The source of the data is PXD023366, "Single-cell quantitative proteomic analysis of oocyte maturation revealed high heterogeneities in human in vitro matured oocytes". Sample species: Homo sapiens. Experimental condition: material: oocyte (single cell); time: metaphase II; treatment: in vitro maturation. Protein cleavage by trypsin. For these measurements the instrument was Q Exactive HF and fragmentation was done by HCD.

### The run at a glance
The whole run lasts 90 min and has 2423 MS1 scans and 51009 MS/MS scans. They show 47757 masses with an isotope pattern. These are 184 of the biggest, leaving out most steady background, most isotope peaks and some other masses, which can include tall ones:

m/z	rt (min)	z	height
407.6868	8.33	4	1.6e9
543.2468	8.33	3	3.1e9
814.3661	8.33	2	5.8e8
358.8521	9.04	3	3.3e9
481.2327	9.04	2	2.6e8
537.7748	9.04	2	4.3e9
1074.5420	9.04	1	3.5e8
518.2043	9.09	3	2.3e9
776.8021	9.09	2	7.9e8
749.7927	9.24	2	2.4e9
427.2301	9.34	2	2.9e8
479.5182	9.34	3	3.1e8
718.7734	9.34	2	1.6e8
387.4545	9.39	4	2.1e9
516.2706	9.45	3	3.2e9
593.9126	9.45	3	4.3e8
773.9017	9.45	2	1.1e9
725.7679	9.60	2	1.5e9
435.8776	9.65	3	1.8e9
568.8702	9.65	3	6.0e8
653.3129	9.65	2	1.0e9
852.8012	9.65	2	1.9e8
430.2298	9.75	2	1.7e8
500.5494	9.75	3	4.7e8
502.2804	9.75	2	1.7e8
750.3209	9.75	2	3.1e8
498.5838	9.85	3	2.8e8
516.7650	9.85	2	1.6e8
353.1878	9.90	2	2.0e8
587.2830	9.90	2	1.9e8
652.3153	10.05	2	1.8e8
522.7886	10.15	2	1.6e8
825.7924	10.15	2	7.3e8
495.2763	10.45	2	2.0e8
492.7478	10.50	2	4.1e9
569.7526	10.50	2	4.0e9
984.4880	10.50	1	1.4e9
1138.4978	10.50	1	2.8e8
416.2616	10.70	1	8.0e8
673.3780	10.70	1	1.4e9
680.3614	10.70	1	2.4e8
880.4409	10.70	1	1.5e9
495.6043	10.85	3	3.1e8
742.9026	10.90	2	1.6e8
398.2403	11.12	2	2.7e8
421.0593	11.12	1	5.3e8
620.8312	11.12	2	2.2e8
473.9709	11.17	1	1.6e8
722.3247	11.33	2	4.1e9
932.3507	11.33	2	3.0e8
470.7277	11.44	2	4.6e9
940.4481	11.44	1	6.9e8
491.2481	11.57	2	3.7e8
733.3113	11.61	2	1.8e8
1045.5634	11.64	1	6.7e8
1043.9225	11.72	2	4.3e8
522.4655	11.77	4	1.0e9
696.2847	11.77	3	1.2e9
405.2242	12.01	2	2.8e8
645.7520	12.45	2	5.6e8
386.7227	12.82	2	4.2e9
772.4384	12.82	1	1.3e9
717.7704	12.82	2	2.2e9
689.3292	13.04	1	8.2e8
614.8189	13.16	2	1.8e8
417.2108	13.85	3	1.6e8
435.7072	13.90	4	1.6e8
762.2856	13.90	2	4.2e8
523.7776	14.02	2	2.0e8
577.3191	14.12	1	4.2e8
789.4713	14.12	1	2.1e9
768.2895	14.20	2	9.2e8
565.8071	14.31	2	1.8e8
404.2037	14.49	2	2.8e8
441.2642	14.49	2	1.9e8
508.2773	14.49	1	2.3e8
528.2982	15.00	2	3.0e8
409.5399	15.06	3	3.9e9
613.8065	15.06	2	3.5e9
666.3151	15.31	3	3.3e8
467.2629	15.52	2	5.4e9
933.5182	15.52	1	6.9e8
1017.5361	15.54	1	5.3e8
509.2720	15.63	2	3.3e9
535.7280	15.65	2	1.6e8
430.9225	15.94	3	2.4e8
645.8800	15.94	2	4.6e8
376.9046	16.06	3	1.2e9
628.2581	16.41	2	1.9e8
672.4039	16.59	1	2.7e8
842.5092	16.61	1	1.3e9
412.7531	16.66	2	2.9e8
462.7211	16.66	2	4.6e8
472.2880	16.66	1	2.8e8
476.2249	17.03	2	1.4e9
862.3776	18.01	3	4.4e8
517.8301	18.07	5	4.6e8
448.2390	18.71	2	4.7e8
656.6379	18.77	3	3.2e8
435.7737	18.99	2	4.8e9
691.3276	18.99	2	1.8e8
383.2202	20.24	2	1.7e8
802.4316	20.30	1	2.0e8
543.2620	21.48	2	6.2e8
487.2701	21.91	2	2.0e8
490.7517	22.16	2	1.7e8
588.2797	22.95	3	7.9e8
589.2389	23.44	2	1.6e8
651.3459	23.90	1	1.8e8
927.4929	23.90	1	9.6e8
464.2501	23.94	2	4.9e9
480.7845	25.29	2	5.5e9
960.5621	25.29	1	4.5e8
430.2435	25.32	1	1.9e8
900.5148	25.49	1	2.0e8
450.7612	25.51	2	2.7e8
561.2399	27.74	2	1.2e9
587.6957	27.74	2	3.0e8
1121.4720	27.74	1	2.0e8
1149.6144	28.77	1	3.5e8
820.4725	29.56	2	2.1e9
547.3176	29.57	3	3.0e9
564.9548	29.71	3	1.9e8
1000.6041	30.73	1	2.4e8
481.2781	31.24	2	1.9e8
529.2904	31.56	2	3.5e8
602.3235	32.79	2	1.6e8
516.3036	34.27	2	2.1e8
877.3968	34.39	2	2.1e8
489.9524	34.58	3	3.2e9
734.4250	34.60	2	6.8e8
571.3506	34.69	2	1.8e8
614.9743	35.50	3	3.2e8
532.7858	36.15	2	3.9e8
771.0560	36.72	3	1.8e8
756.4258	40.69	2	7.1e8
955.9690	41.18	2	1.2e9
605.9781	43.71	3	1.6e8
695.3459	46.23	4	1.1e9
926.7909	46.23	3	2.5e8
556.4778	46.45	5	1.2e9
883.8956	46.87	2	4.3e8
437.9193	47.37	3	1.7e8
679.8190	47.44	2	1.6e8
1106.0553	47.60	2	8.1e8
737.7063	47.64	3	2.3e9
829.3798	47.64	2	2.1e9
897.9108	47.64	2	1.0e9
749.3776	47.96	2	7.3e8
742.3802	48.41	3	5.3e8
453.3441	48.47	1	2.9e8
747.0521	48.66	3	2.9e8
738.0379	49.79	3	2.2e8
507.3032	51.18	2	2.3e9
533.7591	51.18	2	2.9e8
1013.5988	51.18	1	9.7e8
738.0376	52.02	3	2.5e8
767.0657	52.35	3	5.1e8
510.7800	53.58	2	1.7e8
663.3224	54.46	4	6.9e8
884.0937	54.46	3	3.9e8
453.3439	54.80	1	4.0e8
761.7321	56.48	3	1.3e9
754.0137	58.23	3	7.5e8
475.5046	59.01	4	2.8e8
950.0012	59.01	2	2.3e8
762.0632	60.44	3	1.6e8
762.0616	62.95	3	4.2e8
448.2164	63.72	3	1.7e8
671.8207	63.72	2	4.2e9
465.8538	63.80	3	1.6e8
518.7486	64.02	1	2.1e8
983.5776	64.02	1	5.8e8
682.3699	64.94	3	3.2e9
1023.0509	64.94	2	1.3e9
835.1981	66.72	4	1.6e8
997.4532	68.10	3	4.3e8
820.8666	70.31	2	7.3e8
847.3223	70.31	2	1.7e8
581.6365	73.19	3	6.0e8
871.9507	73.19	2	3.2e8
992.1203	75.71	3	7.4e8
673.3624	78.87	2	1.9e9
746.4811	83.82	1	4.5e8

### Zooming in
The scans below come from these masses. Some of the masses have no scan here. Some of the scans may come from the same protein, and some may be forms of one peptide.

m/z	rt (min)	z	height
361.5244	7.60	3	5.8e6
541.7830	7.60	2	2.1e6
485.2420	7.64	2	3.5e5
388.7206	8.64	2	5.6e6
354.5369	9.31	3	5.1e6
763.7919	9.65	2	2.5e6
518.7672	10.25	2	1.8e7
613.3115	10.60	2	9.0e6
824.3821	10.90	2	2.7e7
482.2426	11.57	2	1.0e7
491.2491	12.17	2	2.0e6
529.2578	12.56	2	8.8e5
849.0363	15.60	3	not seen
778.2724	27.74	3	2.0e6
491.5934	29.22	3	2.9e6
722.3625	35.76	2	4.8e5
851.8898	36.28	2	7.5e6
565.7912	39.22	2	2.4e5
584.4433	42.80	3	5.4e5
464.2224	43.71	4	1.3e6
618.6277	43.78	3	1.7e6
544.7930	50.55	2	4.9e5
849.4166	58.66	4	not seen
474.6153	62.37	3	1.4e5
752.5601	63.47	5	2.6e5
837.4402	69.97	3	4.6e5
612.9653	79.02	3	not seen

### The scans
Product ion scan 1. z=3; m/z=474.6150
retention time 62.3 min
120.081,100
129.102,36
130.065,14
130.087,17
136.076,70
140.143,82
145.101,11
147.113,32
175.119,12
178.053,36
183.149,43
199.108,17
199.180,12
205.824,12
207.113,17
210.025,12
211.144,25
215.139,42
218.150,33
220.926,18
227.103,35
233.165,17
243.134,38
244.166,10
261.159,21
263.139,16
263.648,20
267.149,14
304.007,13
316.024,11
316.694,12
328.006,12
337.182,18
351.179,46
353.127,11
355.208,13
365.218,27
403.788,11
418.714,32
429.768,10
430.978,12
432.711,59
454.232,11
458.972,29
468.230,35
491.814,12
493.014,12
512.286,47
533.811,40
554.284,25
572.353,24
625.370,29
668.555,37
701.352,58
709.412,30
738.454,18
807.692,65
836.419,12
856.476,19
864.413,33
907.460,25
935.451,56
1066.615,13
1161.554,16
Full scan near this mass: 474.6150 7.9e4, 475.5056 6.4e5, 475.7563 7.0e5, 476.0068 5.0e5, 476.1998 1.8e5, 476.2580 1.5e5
Leading candidate: IEIPLFHVLNAR
Chance of being right: 99%
Source protein: Ankyrin repeat domain-containing protein 13D (ANKRD13D, Q6ZTN6) (or a close relative)
Peak labels:
immonium F 120.081
y1 175.119
a2 215.139
b2 243.134
y6^2+ 355.208
y9^2+ 533.811
y5 572.353
y6 709.412
y7 856.476
y9 1066.615

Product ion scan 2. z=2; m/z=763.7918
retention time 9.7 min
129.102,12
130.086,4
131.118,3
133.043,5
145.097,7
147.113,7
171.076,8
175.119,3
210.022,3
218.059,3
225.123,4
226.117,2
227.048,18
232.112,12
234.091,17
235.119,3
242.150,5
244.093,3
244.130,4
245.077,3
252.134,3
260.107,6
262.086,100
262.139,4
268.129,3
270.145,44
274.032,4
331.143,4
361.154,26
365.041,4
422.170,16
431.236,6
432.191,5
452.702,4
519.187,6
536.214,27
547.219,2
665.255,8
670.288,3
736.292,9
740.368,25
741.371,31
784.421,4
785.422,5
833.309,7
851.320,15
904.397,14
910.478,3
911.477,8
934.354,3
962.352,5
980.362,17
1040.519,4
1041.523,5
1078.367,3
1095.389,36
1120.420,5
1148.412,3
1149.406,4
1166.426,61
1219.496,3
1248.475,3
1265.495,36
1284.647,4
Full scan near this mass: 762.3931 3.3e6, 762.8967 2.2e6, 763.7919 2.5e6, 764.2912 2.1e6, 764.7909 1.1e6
Leading candidate: no peptide assigned

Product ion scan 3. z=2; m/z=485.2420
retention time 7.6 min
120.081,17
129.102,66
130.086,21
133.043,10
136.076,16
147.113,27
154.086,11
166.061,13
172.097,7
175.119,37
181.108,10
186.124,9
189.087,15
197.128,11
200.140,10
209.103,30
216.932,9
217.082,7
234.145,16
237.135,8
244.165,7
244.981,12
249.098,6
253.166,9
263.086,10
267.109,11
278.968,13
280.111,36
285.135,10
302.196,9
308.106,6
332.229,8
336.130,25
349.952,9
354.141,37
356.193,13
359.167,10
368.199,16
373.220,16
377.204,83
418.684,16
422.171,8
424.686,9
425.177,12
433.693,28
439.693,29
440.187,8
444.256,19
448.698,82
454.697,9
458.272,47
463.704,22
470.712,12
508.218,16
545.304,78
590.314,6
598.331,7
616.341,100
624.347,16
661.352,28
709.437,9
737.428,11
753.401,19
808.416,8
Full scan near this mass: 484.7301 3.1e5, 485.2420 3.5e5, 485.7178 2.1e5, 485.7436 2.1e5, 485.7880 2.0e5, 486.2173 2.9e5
Leading candidate: SEHATAPTR
Chance of being right: 99%
Source protein: Deoxyuridine 5'-triphosphate nucleotidohydrolase, mitochondrial (DUT, P33316)
Peak labels:
y1 175.119
a2 189.087
b2 217.082
b3-H2O 336.130
b3 354.141
y3-NH3 356.193
y7-H2O^2+ 368.199
y3 373.220
y7^2+ 377.204
b4 425.177
y4 444.256
b5-H2O 508.218
y5 545.304
y6-H2O 598.331
y6 616.341
y7 753.401

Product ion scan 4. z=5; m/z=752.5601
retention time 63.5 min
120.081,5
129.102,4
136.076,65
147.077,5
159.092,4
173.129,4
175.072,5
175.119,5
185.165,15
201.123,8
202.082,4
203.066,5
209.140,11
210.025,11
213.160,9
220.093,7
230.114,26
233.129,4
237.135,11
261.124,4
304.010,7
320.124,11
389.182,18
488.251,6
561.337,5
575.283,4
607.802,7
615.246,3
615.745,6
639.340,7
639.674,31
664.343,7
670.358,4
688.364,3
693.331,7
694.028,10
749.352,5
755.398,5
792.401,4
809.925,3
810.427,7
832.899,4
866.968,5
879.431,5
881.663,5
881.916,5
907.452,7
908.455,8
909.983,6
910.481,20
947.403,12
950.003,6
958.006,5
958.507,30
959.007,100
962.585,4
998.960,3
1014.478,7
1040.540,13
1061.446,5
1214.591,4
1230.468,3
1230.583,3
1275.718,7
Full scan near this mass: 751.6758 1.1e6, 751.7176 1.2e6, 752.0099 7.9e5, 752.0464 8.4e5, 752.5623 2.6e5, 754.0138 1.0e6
Leading candidate: HVGDLGNVTADKDGVADVSIEDSVISLSGDHC(+57.02)IIGR, carrying a calcium ion in place of two protons (+37.947 Da) at an undetermined site
Chance of being right: 40%
Source protein: Superoxide dismutase [Cu-Zn] (SOD1, P00441), if the peptide is right
Peak labels:
y1 175.119
a2 209.140
b2 237.135
y11^2+ 607.802
y12^2+ 664.343
b7 693.331
y6 755.398
b8 792.401
b17^2+ 832.899
y9 1014.478
y11 1214.591

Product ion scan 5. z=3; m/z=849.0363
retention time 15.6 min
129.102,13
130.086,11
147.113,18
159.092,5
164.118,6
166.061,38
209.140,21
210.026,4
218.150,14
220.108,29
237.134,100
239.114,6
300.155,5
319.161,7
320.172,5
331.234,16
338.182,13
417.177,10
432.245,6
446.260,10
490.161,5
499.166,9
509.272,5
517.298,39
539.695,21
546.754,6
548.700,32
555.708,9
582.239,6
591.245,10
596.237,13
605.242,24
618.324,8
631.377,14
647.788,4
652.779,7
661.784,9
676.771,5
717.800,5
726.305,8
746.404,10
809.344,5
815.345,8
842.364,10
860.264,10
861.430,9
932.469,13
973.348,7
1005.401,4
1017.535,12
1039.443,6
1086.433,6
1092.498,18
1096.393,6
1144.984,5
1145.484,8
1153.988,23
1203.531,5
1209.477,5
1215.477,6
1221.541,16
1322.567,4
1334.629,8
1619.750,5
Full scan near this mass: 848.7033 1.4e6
Leading candidate: NETGGGEGIEVLKNEPYEKDGEK plus an iron(III) ion in place of three protons (+52.911 Da), site not determined
Chance of being right: 40%
Source protein: Phosphatidylinositol transfer protein beta isoform (PITPNB, P48739), if the peptide is right
Peak labels:
y1-H2O 129.102
y1-NH3 130.086
y1 147.113
b14-NH3^2+ 717.800
b14^2+ 726.305
b9 815.345
b11 1096.393
b12 1209.477

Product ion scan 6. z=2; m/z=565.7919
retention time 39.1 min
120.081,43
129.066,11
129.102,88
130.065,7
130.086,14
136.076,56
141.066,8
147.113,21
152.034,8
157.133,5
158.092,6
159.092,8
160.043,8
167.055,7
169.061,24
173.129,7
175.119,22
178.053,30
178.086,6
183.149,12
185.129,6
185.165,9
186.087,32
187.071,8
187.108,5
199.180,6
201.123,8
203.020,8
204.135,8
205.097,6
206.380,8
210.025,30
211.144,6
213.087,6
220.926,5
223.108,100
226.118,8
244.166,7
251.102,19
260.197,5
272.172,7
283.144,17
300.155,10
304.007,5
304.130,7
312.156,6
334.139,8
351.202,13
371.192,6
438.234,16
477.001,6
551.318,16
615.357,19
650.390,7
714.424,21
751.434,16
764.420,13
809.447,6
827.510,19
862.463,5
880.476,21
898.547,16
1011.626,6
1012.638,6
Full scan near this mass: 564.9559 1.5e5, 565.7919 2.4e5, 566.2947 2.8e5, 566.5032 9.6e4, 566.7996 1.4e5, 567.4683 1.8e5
Leading candidate: SYETVLSFGK
Chance of being right: 99%
Source protein: Receptor expression-enhancing protein 4 (REEP4, Q9H6H4)
Peak labels:
immonium F 120.081
y1-H2O 129.102
y1-NH3 130.086
immonium Y 136.076
y1 147.113
y2-NH3 187.108
y2 204.135
a2 223.108
b2 251.102
y3 351.202
y4 438.234
y5 551.318
y6 650.390
y7 751.434
y8-H2O 862.463
y8 880.476

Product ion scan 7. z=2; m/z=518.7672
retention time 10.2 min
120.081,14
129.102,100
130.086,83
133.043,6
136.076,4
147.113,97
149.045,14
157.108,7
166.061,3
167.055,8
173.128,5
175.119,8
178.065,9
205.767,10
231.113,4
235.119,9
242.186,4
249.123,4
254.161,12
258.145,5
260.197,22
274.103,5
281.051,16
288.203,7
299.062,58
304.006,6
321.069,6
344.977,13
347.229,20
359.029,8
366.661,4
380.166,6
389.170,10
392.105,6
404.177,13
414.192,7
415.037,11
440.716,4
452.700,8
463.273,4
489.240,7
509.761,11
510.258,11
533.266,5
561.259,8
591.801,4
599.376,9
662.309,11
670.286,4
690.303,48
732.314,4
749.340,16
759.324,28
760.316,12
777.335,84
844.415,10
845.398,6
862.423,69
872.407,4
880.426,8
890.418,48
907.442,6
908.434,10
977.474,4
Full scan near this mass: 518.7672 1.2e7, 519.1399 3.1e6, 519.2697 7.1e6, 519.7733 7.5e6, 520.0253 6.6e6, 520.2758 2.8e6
Leading candidate: RPC(+57.02)FESLK
Chance of being right: 99%
Source protein: Afamin (AFM, P43652)
Peak labels:
immonium F 120.081
y1-H2O 129.102
y1-NH3 130.086
immonium C(cam) 133.043
y1 147.113
y2-H2O 242.186
b2 254.161
y2 260.197
y3 347.229
b6-H2O^2+ 380.166
b6^2+ 389.170
b3 414.192
y7^2+ 440.716
p-H2O^2+ 509.761
p-NH3^2+ 510.258
a4 533.266
b4 561.259
a5 662.309
b5 690.303
a6 749.340
b6-H2O 759.324
b6 777.335
a7 862.423
b7-H2O 872.407
y7 880.426
b7 890.418

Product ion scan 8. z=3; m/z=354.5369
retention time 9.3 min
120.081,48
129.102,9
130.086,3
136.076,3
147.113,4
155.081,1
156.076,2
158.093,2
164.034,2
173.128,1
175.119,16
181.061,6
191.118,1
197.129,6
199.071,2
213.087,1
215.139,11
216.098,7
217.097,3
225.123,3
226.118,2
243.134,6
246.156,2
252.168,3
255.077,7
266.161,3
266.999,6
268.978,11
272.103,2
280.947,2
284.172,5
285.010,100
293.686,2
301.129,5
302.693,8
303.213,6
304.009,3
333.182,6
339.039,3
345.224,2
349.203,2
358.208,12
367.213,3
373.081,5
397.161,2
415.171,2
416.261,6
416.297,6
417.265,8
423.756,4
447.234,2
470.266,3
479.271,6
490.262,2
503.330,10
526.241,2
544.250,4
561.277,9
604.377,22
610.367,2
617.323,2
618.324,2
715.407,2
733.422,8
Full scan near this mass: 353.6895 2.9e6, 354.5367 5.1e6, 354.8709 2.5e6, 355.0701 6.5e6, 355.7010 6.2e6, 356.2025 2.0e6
Leading candidate: SQLETSLKR
Chance of being right: 99%
Source protein: Aflatoxin B1 aldehyde reductase member 2 (AKR7A2, O43488) (or a close relative)
Peak labels:
y1-NH3 158.093
y1 175.119
b2-NH3 199.071
b2 216.098
y4^2+ 252.168
y5-H2O^2+ 293.686
y5^2+ 302.693
y2 303.213
y6-H2O^2+ 358.208
y6^2+ 367.213
y3 416.297
y7^2+ 423.756
y8-NH3^2+ 479.271
y4 503.330
y5 604.377
y6-H2O 715.407
y6 733.422

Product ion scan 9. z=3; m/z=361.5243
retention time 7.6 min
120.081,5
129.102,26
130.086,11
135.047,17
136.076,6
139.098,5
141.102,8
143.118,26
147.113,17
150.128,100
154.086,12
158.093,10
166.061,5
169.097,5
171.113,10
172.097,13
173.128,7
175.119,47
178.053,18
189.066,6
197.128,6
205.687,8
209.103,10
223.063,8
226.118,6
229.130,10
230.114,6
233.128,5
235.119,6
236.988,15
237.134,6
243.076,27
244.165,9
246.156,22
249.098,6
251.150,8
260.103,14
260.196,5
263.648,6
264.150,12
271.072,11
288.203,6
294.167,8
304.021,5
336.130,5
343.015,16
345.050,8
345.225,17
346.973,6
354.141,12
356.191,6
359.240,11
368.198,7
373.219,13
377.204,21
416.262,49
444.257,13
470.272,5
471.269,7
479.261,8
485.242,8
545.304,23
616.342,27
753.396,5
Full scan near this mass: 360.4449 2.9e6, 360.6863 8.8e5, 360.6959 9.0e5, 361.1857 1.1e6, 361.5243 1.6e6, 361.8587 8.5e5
Relative to scan 3, this peptide measures about 113.08 Da heavier. Recurring here: that scan's y1, y3, y4, y5, y6, y7 and y7^2+.
Leading candidate: LSEHATAPTR
Chance of being right: 99%
Source protein: Deoxyuridine 5'-triphosphate nucleotidohydrolase, mitochondrial (DUT, P33316)
Peak labels:
y1-NH3 158.093
a2 173.128
y1 175.119
y5-H2O^2+ 264.150
SEH-H2O internal 336.130
SEH internal 354.141
y3-NH3 356.191
y7-H2O^2+ 368.198
y3 373.219
y7^2+ 377.204
y4 444.257
y9^2+ 485.242
y5 545.304
y6 616.342
y7 753.396

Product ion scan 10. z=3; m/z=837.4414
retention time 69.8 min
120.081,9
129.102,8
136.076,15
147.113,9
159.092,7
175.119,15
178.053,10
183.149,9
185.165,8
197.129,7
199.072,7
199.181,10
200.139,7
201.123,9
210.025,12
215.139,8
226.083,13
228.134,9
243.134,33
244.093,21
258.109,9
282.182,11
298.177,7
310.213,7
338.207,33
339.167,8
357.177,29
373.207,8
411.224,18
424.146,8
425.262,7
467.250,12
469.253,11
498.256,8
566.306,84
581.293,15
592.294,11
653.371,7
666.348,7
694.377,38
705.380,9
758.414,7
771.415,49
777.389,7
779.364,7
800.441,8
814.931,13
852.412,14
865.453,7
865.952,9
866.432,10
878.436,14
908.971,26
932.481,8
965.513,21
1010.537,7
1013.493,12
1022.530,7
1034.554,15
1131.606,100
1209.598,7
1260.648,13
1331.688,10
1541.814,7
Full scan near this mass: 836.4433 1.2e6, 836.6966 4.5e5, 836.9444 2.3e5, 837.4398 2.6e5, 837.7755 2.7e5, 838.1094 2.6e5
Leading candidate: (-17.03)-QILENLSTSPLAEPPHFVEHIR
Chance of being right: 99%
Source protein: Protein N-terminal asparagine amidohydrolase (NTAN1, Q96AB6)
Peak labels:
immonium F 120.081
y1 175.119
a2 197.129
NL-CO internal 200.139
LS internal 201.123
LE-CO internal 215.139
EN-H2O internal 226.083
NL internal 228.134
LE internal 243.134
EN internal 244.093
PLA internal 282.182
SPL internal 298.177
a3 310.213
b3 338.207
LEN-H2O internal 339.167
LEN internal 357.177
PLAE internal 411.224
y3 425.262
b4 467.250
y7^2+ 469.253
y9^2+ 566.306
b5 581.293
y5 653.371
y11^2+ 666.348
b6 694.377
y13^2+ 771.415
y6 800.441
y14^2+ 814.931
y15^2+ 865.453
y15^2+ isotope 865.952
y16^2+ 908.971
y17^2+ 965.513
y18^2+ 1022.530
y8 1034.554
y9 1131.606
y10 1260.648
y11 1331.688
y13 1541.814

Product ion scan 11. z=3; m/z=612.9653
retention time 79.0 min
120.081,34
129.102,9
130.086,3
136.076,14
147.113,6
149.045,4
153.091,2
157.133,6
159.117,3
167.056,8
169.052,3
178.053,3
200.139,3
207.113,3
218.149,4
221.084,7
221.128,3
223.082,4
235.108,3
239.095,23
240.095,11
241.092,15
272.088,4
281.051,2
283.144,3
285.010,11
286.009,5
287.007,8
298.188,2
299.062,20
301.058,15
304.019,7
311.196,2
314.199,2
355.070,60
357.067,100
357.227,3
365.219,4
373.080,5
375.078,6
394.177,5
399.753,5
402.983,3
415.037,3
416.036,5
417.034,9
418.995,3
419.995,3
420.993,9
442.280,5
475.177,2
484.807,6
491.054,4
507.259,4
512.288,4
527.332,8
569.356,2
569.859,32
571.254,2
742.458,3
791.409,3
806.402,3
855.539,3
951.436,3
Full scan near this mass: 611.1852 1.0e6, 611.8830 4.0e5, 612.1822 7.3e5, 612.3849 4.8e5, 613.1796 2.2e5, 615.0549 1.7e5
Leading candidate: ALYDTFSTFGNILSC(+57.02)K
Chance of being right: 90%
Source protein: Polyadenylate-binding protein 1-like (PABPC1L, Q4VXU2)
Peak labels:
immonium F 120.081
y1-H2O 129.102
y1-NH3 130.086
immonium Y 136.076
y1 147.113
a2 157.133
y3 394.177
y4 507.259
y7 791.409

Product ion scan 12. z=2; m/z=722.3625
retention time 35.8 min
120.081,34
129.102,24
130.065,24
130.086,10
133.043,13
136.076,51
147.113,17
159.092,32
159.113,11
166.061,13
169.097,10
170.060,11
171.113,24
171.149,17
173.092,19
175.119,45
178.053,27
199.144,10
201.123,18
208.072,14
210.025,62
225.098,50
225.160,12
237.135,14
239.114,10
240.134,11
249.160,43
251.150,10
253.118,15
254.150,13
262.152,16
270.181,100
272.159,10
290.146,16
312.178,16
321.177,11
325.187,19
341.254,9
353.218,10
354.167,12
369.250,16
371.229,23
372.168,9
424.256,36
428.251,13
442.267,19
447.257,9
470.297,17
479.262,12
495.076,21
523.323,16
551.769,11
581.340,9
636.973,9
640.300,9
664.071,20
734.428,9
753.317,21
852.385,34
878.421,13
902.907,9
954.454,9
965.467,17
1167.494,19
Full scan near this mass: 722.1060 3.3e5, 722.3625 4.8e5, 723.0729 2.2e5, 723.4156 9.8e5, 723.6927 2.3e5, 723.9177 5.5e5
Leading candidate: LEVHLVGGFSDDR
Chance of being right: 90%
Source protein: Protein N-terminal asparagine amidohydrolase (NTAN1, Q96AB6)
Peak labels:
immonium F 120.081
y1 175.119
y2 290.146
b4 479.262
y10^2+ 551.769
y7 753.317
y8 852.385
y9 965.467

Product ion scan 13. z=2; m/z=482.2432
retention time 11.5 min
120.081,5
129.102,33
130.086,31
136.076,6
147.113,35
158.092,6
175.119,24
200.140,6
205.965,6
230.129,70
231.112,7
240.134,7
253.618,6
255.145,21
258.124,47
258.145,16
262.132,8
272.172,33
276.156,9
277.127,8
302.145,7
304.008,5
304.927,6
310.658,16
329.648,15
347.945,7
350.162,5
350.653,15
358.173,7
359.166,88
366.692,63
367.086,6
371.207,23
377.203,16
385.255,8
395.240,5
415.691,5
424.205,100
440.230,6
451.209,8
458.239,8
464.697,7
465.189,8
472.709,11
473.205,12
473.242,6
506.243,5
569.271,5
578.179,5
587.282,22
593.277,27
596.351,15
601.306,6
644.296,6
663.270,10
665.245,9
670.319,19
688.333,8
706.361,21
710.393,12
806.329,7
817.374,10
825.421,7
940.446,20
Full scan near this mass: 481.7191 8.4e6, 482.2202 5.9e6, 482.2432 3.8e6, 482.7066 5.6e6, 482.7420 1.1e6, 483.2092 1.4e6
Leading candidate: unassigned

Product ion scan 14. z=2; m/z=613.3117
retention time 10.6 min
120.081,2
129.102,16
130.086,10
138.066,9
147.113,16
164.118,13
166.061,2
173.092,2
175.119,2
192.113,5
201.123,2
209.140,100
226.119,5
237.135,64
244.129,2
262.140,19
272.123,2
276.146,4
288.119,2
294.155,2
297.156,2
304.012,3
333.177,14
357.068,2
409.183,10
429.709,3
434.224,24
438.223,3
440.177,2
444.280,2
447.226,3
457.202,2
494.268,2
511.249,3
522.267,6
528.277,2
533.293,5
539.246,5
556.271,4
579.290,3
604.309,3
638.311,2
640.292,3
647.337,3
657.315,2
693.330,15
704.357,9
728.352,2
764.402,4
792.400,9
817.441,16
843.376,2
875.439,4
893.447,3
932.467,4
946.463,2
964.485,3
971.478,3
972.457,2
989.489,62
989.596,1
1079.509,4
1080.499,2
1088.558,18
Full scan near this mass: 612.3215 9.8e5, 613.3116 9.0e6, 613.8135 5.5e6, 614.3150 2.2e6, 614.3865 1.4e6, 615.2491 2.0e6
Leading candidate: HVGDLGNVTADK
Chance of being right: 99%
Source protein: Superoxide dismutase [Cu-Zn] (SOD1, P00441)
Peak labels:
y1-H2O 129.102
y1-NH3 130.086
y1 147.113
TA internal 173.092
VT internal 201.123
a2 209.140
b2 237.135
y2-H2O 244.129
y2 262.140
VGD internal 272.123
b3-H2O 276.146
TAD internal 288.119
b3 294.155
y3 333.177
b4 409.183
y4 434.224
b9-H2O^2+ 438.223
b9^2+ 447.226
a5 494.268
b5 522.267
y5 533.293
b6 579.290
p-H2O^2+ 604.309
y6 647.337
b7 693.330
y7 704.357
a8 764.402
b8 792.400
y8 817.441
b9-H2O 875.439
b9 893.447
y9 932.467
b10 964.485
y10-H2O 971.478
y10-NH3 972.457
y10 989.489
b11 1079.509
y11 1088.558

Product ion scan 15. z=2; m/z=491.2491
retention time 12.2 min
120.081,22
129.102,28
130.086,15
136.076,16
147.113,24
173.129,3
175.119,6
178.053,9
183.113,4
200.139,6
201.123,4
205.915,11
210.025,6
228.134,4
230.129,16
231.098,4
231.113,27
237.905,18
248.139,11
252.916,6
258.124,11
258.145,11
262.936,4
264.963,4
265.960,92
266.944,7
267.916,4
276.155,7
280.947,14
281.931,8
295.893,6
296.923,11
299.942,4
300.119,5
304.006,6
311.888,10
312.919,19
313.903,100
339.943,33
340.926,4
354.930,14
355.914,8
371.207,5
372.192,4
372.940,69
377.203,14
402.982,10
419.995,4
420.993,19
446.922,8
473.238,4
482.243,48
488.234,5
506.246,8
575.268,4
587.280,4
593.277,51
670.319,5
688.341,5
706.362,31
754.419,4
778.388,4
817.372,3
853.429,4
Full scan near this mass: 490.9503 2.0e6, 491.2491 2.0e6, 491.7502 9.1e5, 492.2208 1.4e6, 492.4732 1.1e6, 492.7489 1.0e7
Leading candidate: QFLSETEK
Chance of being right: 99%
Source protein: Ubiquitin carboxyl-terminal hydrolase isozyme L1 (UCHL1, P09936)
Peak labels:
immonium F 120.081
y1-H2O 129.102
y1-NH3 130.086
y1 147.113
a2 248.139
b2-H2O 258.124
y2-H2O 258.145
y2 276.155
b3-H2O 371.207
b3-NH3 372.192
y3 377.203
p-H2O^2+ 482.243
y4-H2O 488.234
y4 506.246
y5-H2O 575.268
b5-H2O 587.280
y5 593.277
y6 706.362
b7-H2O 817.372
y7 853.429

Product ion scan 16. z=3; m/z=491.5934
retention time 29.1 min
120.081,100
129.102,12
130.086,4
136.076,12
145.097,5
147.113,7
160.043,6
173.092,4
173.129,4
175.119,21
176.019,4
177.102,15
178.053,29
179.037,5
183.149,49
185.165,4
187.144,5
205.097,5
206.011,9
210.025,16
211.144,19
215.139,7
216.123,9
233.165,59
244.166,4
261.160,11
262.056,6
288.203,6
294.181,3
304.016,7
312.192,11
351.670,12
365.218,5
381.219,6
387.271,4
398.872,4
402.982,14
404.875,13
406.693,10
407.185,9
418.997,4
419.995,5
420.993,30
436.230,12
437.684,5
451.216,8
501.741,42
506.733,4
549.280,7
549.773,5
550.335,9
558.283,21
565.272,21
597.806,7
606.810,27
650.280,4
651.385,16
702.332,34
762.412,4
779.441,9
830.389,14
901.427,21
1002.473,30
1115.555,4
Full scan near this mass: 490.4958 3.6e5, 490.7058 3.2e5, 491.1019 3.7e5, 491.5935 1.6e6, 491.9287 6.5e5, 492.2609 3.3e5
Leading candidate: LFPLTAQHENFR
Chance of being right: 99%
Source protein: Ubiquitin carboxyl-terminal hydrolase isozyme L1 (UCHL1, P09936)
Peak labels:
immonium F 120.081
TA-CO internal 145.097
TA internal 173.092
y1 175.119
PL-CO internal 183.149
LT-CO internal 187.144
PL internal 211.144
LT internal 215.139
a2 233.165
b2 261.160
PLT-H2O internal 294.181
PLT internal 312.192
y5^2+ 351.670
y10^3+ 404.875
y6-H2O^2+ 406.693
y6-NH3^2+ 407.185
y3 436.230
y7^2+ 451.216
y8^2+ 501.741
y9-H2O^2+ 549.280
y9-NH3^2+ 549.773
y9^2+ 558.283
y4 565.272
y10-H2O^2+ 597.806
y10^2+ 606.810
y5 702.332
y6 830.389
y7 901.427
y8 1002.473
y9 1115.555

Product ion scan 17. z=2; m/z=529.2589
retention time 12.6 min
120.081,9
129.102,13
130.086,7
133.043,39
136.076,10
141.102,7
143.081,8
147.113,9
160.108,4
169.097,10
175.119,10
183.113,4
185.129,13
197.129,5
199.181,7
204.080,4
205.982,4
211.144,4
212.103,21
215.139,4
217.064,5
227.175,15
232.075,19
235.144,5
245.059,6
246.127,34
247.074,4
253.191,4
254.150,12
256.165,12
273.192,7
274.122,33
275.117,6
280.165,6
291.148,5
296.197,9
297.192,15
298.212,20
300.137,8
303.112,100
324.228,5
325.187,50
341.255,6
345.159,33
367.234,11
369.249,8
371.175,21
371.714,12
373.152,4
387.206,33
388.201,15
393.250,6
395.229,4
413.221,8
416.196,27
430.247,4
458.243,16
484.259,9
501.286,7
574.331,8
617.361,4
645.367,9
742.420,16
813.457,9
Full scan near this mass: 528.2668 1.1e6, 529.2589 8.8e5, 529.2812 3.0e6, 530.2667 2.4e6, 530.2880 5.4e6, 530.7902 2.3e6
Leading candidate: M(+15.99)D(-18.01)APASAAAVR
Chance of being right: 40%
Source protein: Aflatoxin B1 aldehyde reductase member 2 (AKR7A2, O43488), if the peptide is right
Peak labels:
y1 175.119
a2 217.064
b2 245.059
y8^2+ 371.714
y6 574.331
y7 645.367
y8 742.420
y9 813.457

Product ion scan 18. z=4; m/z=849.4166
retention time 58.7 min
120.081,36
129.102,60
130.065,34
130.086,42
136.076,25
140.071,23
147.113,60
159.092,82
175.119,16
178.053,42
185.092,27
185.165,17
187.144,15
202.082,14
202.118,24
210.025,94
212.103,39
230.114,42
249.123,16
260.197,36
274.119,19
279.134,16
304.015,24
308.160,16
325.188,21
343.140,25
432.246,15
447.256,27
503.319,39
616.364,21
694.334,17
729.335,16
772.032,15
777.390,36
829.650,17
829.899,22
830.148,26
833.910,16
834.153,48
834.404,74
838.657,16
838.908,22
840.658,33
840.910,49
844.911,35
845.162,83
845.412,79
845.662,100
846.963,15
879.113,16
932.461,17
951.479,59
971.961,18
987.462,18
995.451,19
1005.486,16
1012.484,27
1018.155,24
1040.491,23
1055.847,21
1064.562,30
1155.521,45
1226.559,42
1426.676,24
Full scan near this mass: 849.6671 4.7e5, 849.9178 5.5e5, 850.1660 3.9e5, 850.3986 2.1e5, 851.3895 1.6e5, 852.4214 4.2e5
Leading candidate: QTIGNSC(+57.02)GTIGLIHAVANNQDKLGFEDGSVLK and a calcium ion in place of two protons (+37.947 Da), position not fixed by the fragments
Chance of being right: 40%
Source protein: Ubiquitin carboxyl-terminal hydrolase isozyme L1 (UCHL1, P09936), if the peptide is right
Peak labels:
immonium F 120.081
y1-H2O 129.102
y1-NH3 130.086
y1 147.113
a2 202.118
b2-H2O 212.103
b2 230.114
y2 260.197
b3-H2O 325.188
y5 503.319
b24^3+ 834.404
p-H2O^4+ 844.911
p-NH3^4+ 845.162
p-NH3^4+ isotope 845.412
p-NH3^4+ 2nd isotope 845.662
y9 951.479
y18^2+ 971.961
y29^3+ 1018.155
y19^2+ 1040.491
y30^3+ 1055.847
y10 1064.562

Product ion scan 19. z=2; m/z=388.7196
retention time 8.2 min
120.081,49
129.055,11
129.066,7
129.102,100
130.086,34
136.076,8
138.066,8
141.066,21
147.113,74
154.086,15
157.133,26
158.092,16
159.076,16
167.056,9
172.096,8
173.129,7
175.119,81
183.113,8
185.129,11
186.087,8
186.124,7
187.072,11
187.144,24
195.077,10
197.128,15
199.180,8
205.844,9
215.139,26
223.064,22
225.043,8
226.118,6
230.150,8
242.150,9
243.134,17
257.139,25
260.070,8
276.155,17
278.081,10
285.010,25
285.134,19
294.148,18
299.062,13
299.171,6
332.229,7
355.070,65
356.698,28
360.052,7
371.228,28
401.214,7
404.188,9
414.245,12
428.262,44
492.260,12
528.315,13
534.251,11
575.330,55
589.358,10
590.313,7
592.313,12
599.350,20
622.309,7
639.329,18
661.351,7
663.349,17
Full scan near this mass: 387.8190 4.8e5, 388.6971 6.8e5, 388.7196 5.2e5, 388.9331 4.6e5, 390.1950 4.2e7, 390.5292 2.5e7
Leading candidate: IANAIM(+15.99)K
Chance of being right: 99%
Source protein: Fumarate hydratase, mitochondrial (FH, P07954)
Peak labels:
y1-H2O 129.102
y1-NH3 130.086
y1 147.113
a2 157.133
b2 185.129
y2-CH4SO 230.150
y2 294.148
b3 299.171
y5-CH4SO 528.315
y5 592.313
y6-CH4SO 599.350
y6 663.349

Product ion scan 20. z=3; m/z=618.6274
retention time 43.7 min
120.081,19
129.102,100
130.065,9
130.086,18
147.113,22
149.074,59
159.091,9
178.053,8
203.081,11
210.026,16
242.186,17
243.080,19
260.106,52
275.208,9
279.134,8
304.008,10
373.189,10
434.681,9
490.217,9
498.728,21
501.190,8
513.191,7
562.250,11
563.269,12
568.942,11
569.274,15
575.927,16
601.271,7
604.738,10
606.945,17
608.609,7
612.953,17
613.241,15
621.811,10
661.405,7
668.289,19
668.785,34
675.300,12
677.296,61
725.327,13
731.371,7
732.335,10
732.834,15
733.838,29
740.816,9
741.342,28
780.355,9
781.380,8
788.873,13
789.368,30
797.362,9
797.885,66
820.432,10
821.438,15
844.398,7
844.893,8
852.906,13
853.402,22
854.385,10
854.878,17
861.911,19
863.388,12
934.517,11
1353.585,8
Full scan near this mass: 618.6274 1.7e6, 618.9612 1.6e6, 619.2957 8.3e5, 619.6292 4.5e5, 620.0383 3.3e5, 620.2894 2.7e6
Leading candidate: MQLKPMEINPEMLNK and a calcium ion in place of two protons (+37.947 Da), position not fixed by the fragments
Chance of being right: 90%
Source protein: Ubiquitin carboxyl-terminal hydrolase isozyme L1 (UCHL1, P09936)
Peak labels:
y1-H2O 129.102
y1-NH3 130.086
y1 147.113
LK internal 242.186
b2-NH3 243.080
b2 260.106
b3 373.189
b9^2+ 562.250
p-NH3^3+ 612.953
y11-H2O^2+ 668.289
y11-NH3^2+ 668.785
b11^2+ 675.300
y11^2+ 677.296
y6 731.371
y12-H2O^2+ 732.335
y12-NH3^2+ 732.834
b12^2+ 740.816
y12^2+ 741.342
y13-H2O^2+ 788.873
y13-NH3^2+ 789.368
b13^2+ 797.362
y13^2+ 797.885
y14-H2O^2+ 852.906
y14-NH3^2+ 853.402
b14^2+ 854.385
y14^2+ 861.911
y11 1353.585

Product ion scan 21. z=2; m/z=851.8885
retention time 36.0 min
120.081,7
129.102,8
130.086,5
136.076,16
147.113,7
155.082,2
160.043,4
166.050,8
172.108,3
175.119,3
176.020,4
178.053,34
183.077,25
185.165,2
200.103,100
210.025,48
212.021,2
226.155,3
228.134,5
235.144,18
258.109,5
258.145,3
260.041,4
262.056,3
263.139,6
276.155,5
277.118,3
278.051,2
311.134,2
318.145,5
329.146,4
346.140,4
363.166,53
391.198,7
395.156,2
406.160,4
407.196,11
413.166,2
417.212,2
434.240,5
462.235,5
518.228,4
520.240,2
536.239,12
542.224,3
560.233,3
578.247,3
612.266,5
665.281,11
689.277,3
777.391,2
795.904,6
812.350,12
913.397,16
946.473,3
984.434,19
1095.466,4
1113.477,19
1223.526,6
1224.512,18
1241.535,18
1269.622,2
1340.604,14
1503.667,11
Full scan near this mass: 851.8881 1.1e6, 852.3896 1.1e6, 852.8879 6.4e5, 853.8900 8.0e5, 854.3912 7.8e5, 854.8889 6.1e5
Leading candidate: AQYVQEATFEEMEK
Chance of being right: 99%
Source protein: Afamin (AFM, P43652)
Peak labels:
immonium F 120.081
y1-H2O 129.102
y1-NH3 130.086
immonium Y 136.076
y1 147.113
a2 172.108
b2-NH3 183.077
b2 200.103
VQ internal 228.134
YV-CO internal 235.144
QE internal 258.109
y2-H2O 258.145
YV internal 263.139
y2 276.155
FE internal 277.118
QEA-H2O internal 311.134
QEA internal 329.146
b3-NH3 346.140
b3 363.166
QYV internal 391.198
FEE internal 406.160
y3 407.196
a4 434.240
b4 462.235
y4-H2O 518.228
YVQE internal 520.240
y4 536.239
y10-H2O^2+ 612.266
y5 665.281
y6 812.350
y7 913.397
y8 984.434
y9-H2O 1095.466
y9 1113.477
y10-H2O 1223.526
y10-NH3 1224.512
y10 1241.535
y11 1340.604
y12 1503.667

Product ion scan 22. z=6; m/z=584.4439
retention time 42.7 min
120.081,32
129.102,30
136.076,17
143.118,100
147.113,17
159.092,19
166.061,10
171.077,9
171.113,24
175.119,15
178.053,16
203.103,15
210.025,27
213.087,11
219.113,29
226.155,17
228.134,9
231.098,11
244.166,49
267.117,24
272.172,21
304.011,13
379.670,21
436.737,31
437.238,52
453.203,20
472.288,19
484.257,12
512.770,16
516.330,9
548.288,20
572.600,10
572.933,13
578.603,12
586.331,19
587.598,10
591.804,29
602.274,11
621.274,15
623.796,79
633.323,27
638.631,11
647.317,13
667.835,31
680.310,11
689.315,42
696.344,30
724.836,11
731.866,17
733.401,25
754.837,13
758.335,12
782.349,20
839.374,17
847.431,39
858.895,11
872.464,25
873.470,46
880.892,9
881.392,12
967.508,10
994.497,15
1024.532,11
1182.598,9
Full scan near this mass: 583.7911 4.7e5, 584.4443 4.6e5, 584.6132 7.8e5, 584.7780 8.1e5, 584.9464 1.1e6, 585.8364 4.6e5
Leading candidate: no reliable match

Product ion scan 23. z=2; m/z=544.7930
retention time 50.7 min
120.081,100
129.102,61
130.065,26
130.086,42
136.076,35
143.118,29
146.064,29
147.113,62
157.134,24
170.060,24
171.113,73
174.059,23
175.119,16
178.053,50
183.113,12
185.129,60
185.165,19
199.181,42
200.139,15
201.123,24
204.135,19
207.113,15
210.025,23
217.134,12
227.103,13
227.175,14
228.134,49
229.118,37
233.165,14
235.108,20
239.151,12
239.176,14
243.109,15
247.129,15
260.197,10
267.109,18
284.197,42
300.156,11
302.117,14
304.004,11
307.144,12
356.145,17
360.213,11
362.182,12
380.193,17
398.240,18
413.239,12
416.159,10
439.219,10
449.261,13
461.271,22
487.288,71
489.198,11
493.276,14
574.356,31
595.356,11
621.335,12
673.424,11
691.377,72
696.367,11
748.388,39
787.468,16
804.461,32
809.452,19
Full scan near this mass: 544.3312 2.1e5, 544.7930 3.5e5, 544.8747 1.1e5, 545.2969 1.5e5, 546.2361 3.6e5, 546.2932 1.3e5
Leading candidate: (+42.01)-MQNVINTVK
Chance of being right: 99%
Source protein: Ubiquitin-like-conjugating enzyme ATG3 (ATG3, Q9NT62)
Peak labels:
y1-H2O 129.102
y1-NH3 130.086
a1 146.064
y1 147.113
b1 174.059
b2 302.117
b3 416.159
y8-H2O^2+ 449.261
y4 461.271
y5 574.356
y6 673.424
y7 787.468

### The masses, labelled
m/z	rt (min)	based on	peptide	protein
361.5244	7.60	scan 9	LSEHATAPTR	DUT
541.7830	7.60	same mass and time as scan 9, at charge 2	LSEHATAPTR	DUT
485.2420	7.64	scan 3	SEHATAPTR	DUT
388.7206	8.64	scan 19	IANAIM(+15.99)K	FH
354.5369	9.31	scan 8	SQLETSLKR	AKR7A2 (or a close relative)
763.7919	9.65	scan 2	unlabelled	-
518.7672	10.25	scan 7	RPC(+57.02)FESLK	AFM
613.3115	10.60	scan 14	HVGDLGNVTADK	SOD1
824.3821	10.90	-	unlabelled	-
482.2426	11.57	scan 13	unlabelled	-
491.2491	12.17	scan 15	QFLSETEK	UCHL1
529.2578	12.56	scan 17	M(+15.99)D(-18.01)APASAAAVR (only a guess)	AKR7A2, if the peptide is right
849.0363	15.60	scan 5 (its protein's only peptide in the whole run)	NETGGGEGIEVLKNEPYEKDGEK plus an iron(III) ion in place of three protons (+52.911 Da), site not determined (only a guess)	PITPNB, if the peptide is right (rests on one peptide)
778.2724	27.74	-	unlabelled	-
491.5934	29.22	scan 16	LFPLTAQHENFR	UCHL1
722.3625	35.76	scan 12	LEVHLVGGFSDDR	NTAN1
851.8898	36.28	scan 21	AQYVQEATFEEMEK	AFM
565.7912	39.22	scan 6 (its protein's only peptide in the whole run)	SYETVLSFGK	REEP4 (rests on one peptide)
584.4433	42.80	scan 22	unlabelled	-
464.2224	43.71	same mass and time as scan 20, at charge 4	MQLKPMEINPEMLNK with a calcium ion in place of two protons (+37.947 Da); the site is not settled	UCHL1
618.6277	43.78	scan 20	MQLKPMEINPEMLNK with a calcium ion in place of two protons (+37.947 Da) (unlocalised)	UCHL1
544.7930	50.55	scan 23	(+42.01)-MQNVINTVK	ATG3
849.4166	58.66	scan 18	QTIGNSC(+57.02)GTIGLIHAVANNQDKLGFEDGSVLK, carrying a calcium ion in place of two protons (+37.947 Da) at an undetermined site (only a guess)	UCHL1, if the peptide is right
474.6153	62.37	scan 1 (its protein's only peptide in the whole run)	IEIPLFHVLNAR	ANKRD13D (or a close relative) (rests on one peptide)
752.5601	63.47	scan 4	HVGDLGNVTADKDGVADVSIEDSVISLSGDHC(+57.02)IIGR with a calcium ion in place of two protons (+37.947 Da); the site is not settled (only a guess)	SOD1, if the peptide is right
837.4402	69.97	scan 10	(-17.03)-QILENLSTSPLAEPPHFVEHIR	NTAN1
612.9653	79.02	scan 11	ALYDTFSTFGNILSC(+57.02)K	PABPC1L

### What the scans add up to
- Scans 3 and 9: 2 peptides of Deoxyuridine 5'-triphosphate nucleotidohydrolase, mitochondrial (DUT, P33316). These scans cover residues 119-128 of its 252 residues.
- Scans 7 and 21: 2 peptides of Afamin (AFM, P43652). These scans cover residues 52-65 and 507-514 of its 599 residues.
- Scans 10 and 12: 2 peptides of Protein N-terminal asparagine amidohydrolase (NTAN1, Q96AB6). These scans cover residues 121-133 and 248-269 of its 310 residues.
- Scans 15, 16 and 20: 3 peptides of Ubiquitin carboxyl-terminal hydrolase isozyme L1 (UCHL1, P09936). These scans cover residues 1-15, 52-63 and 116-123 of its 223 residues. Scan 18 may belong here too.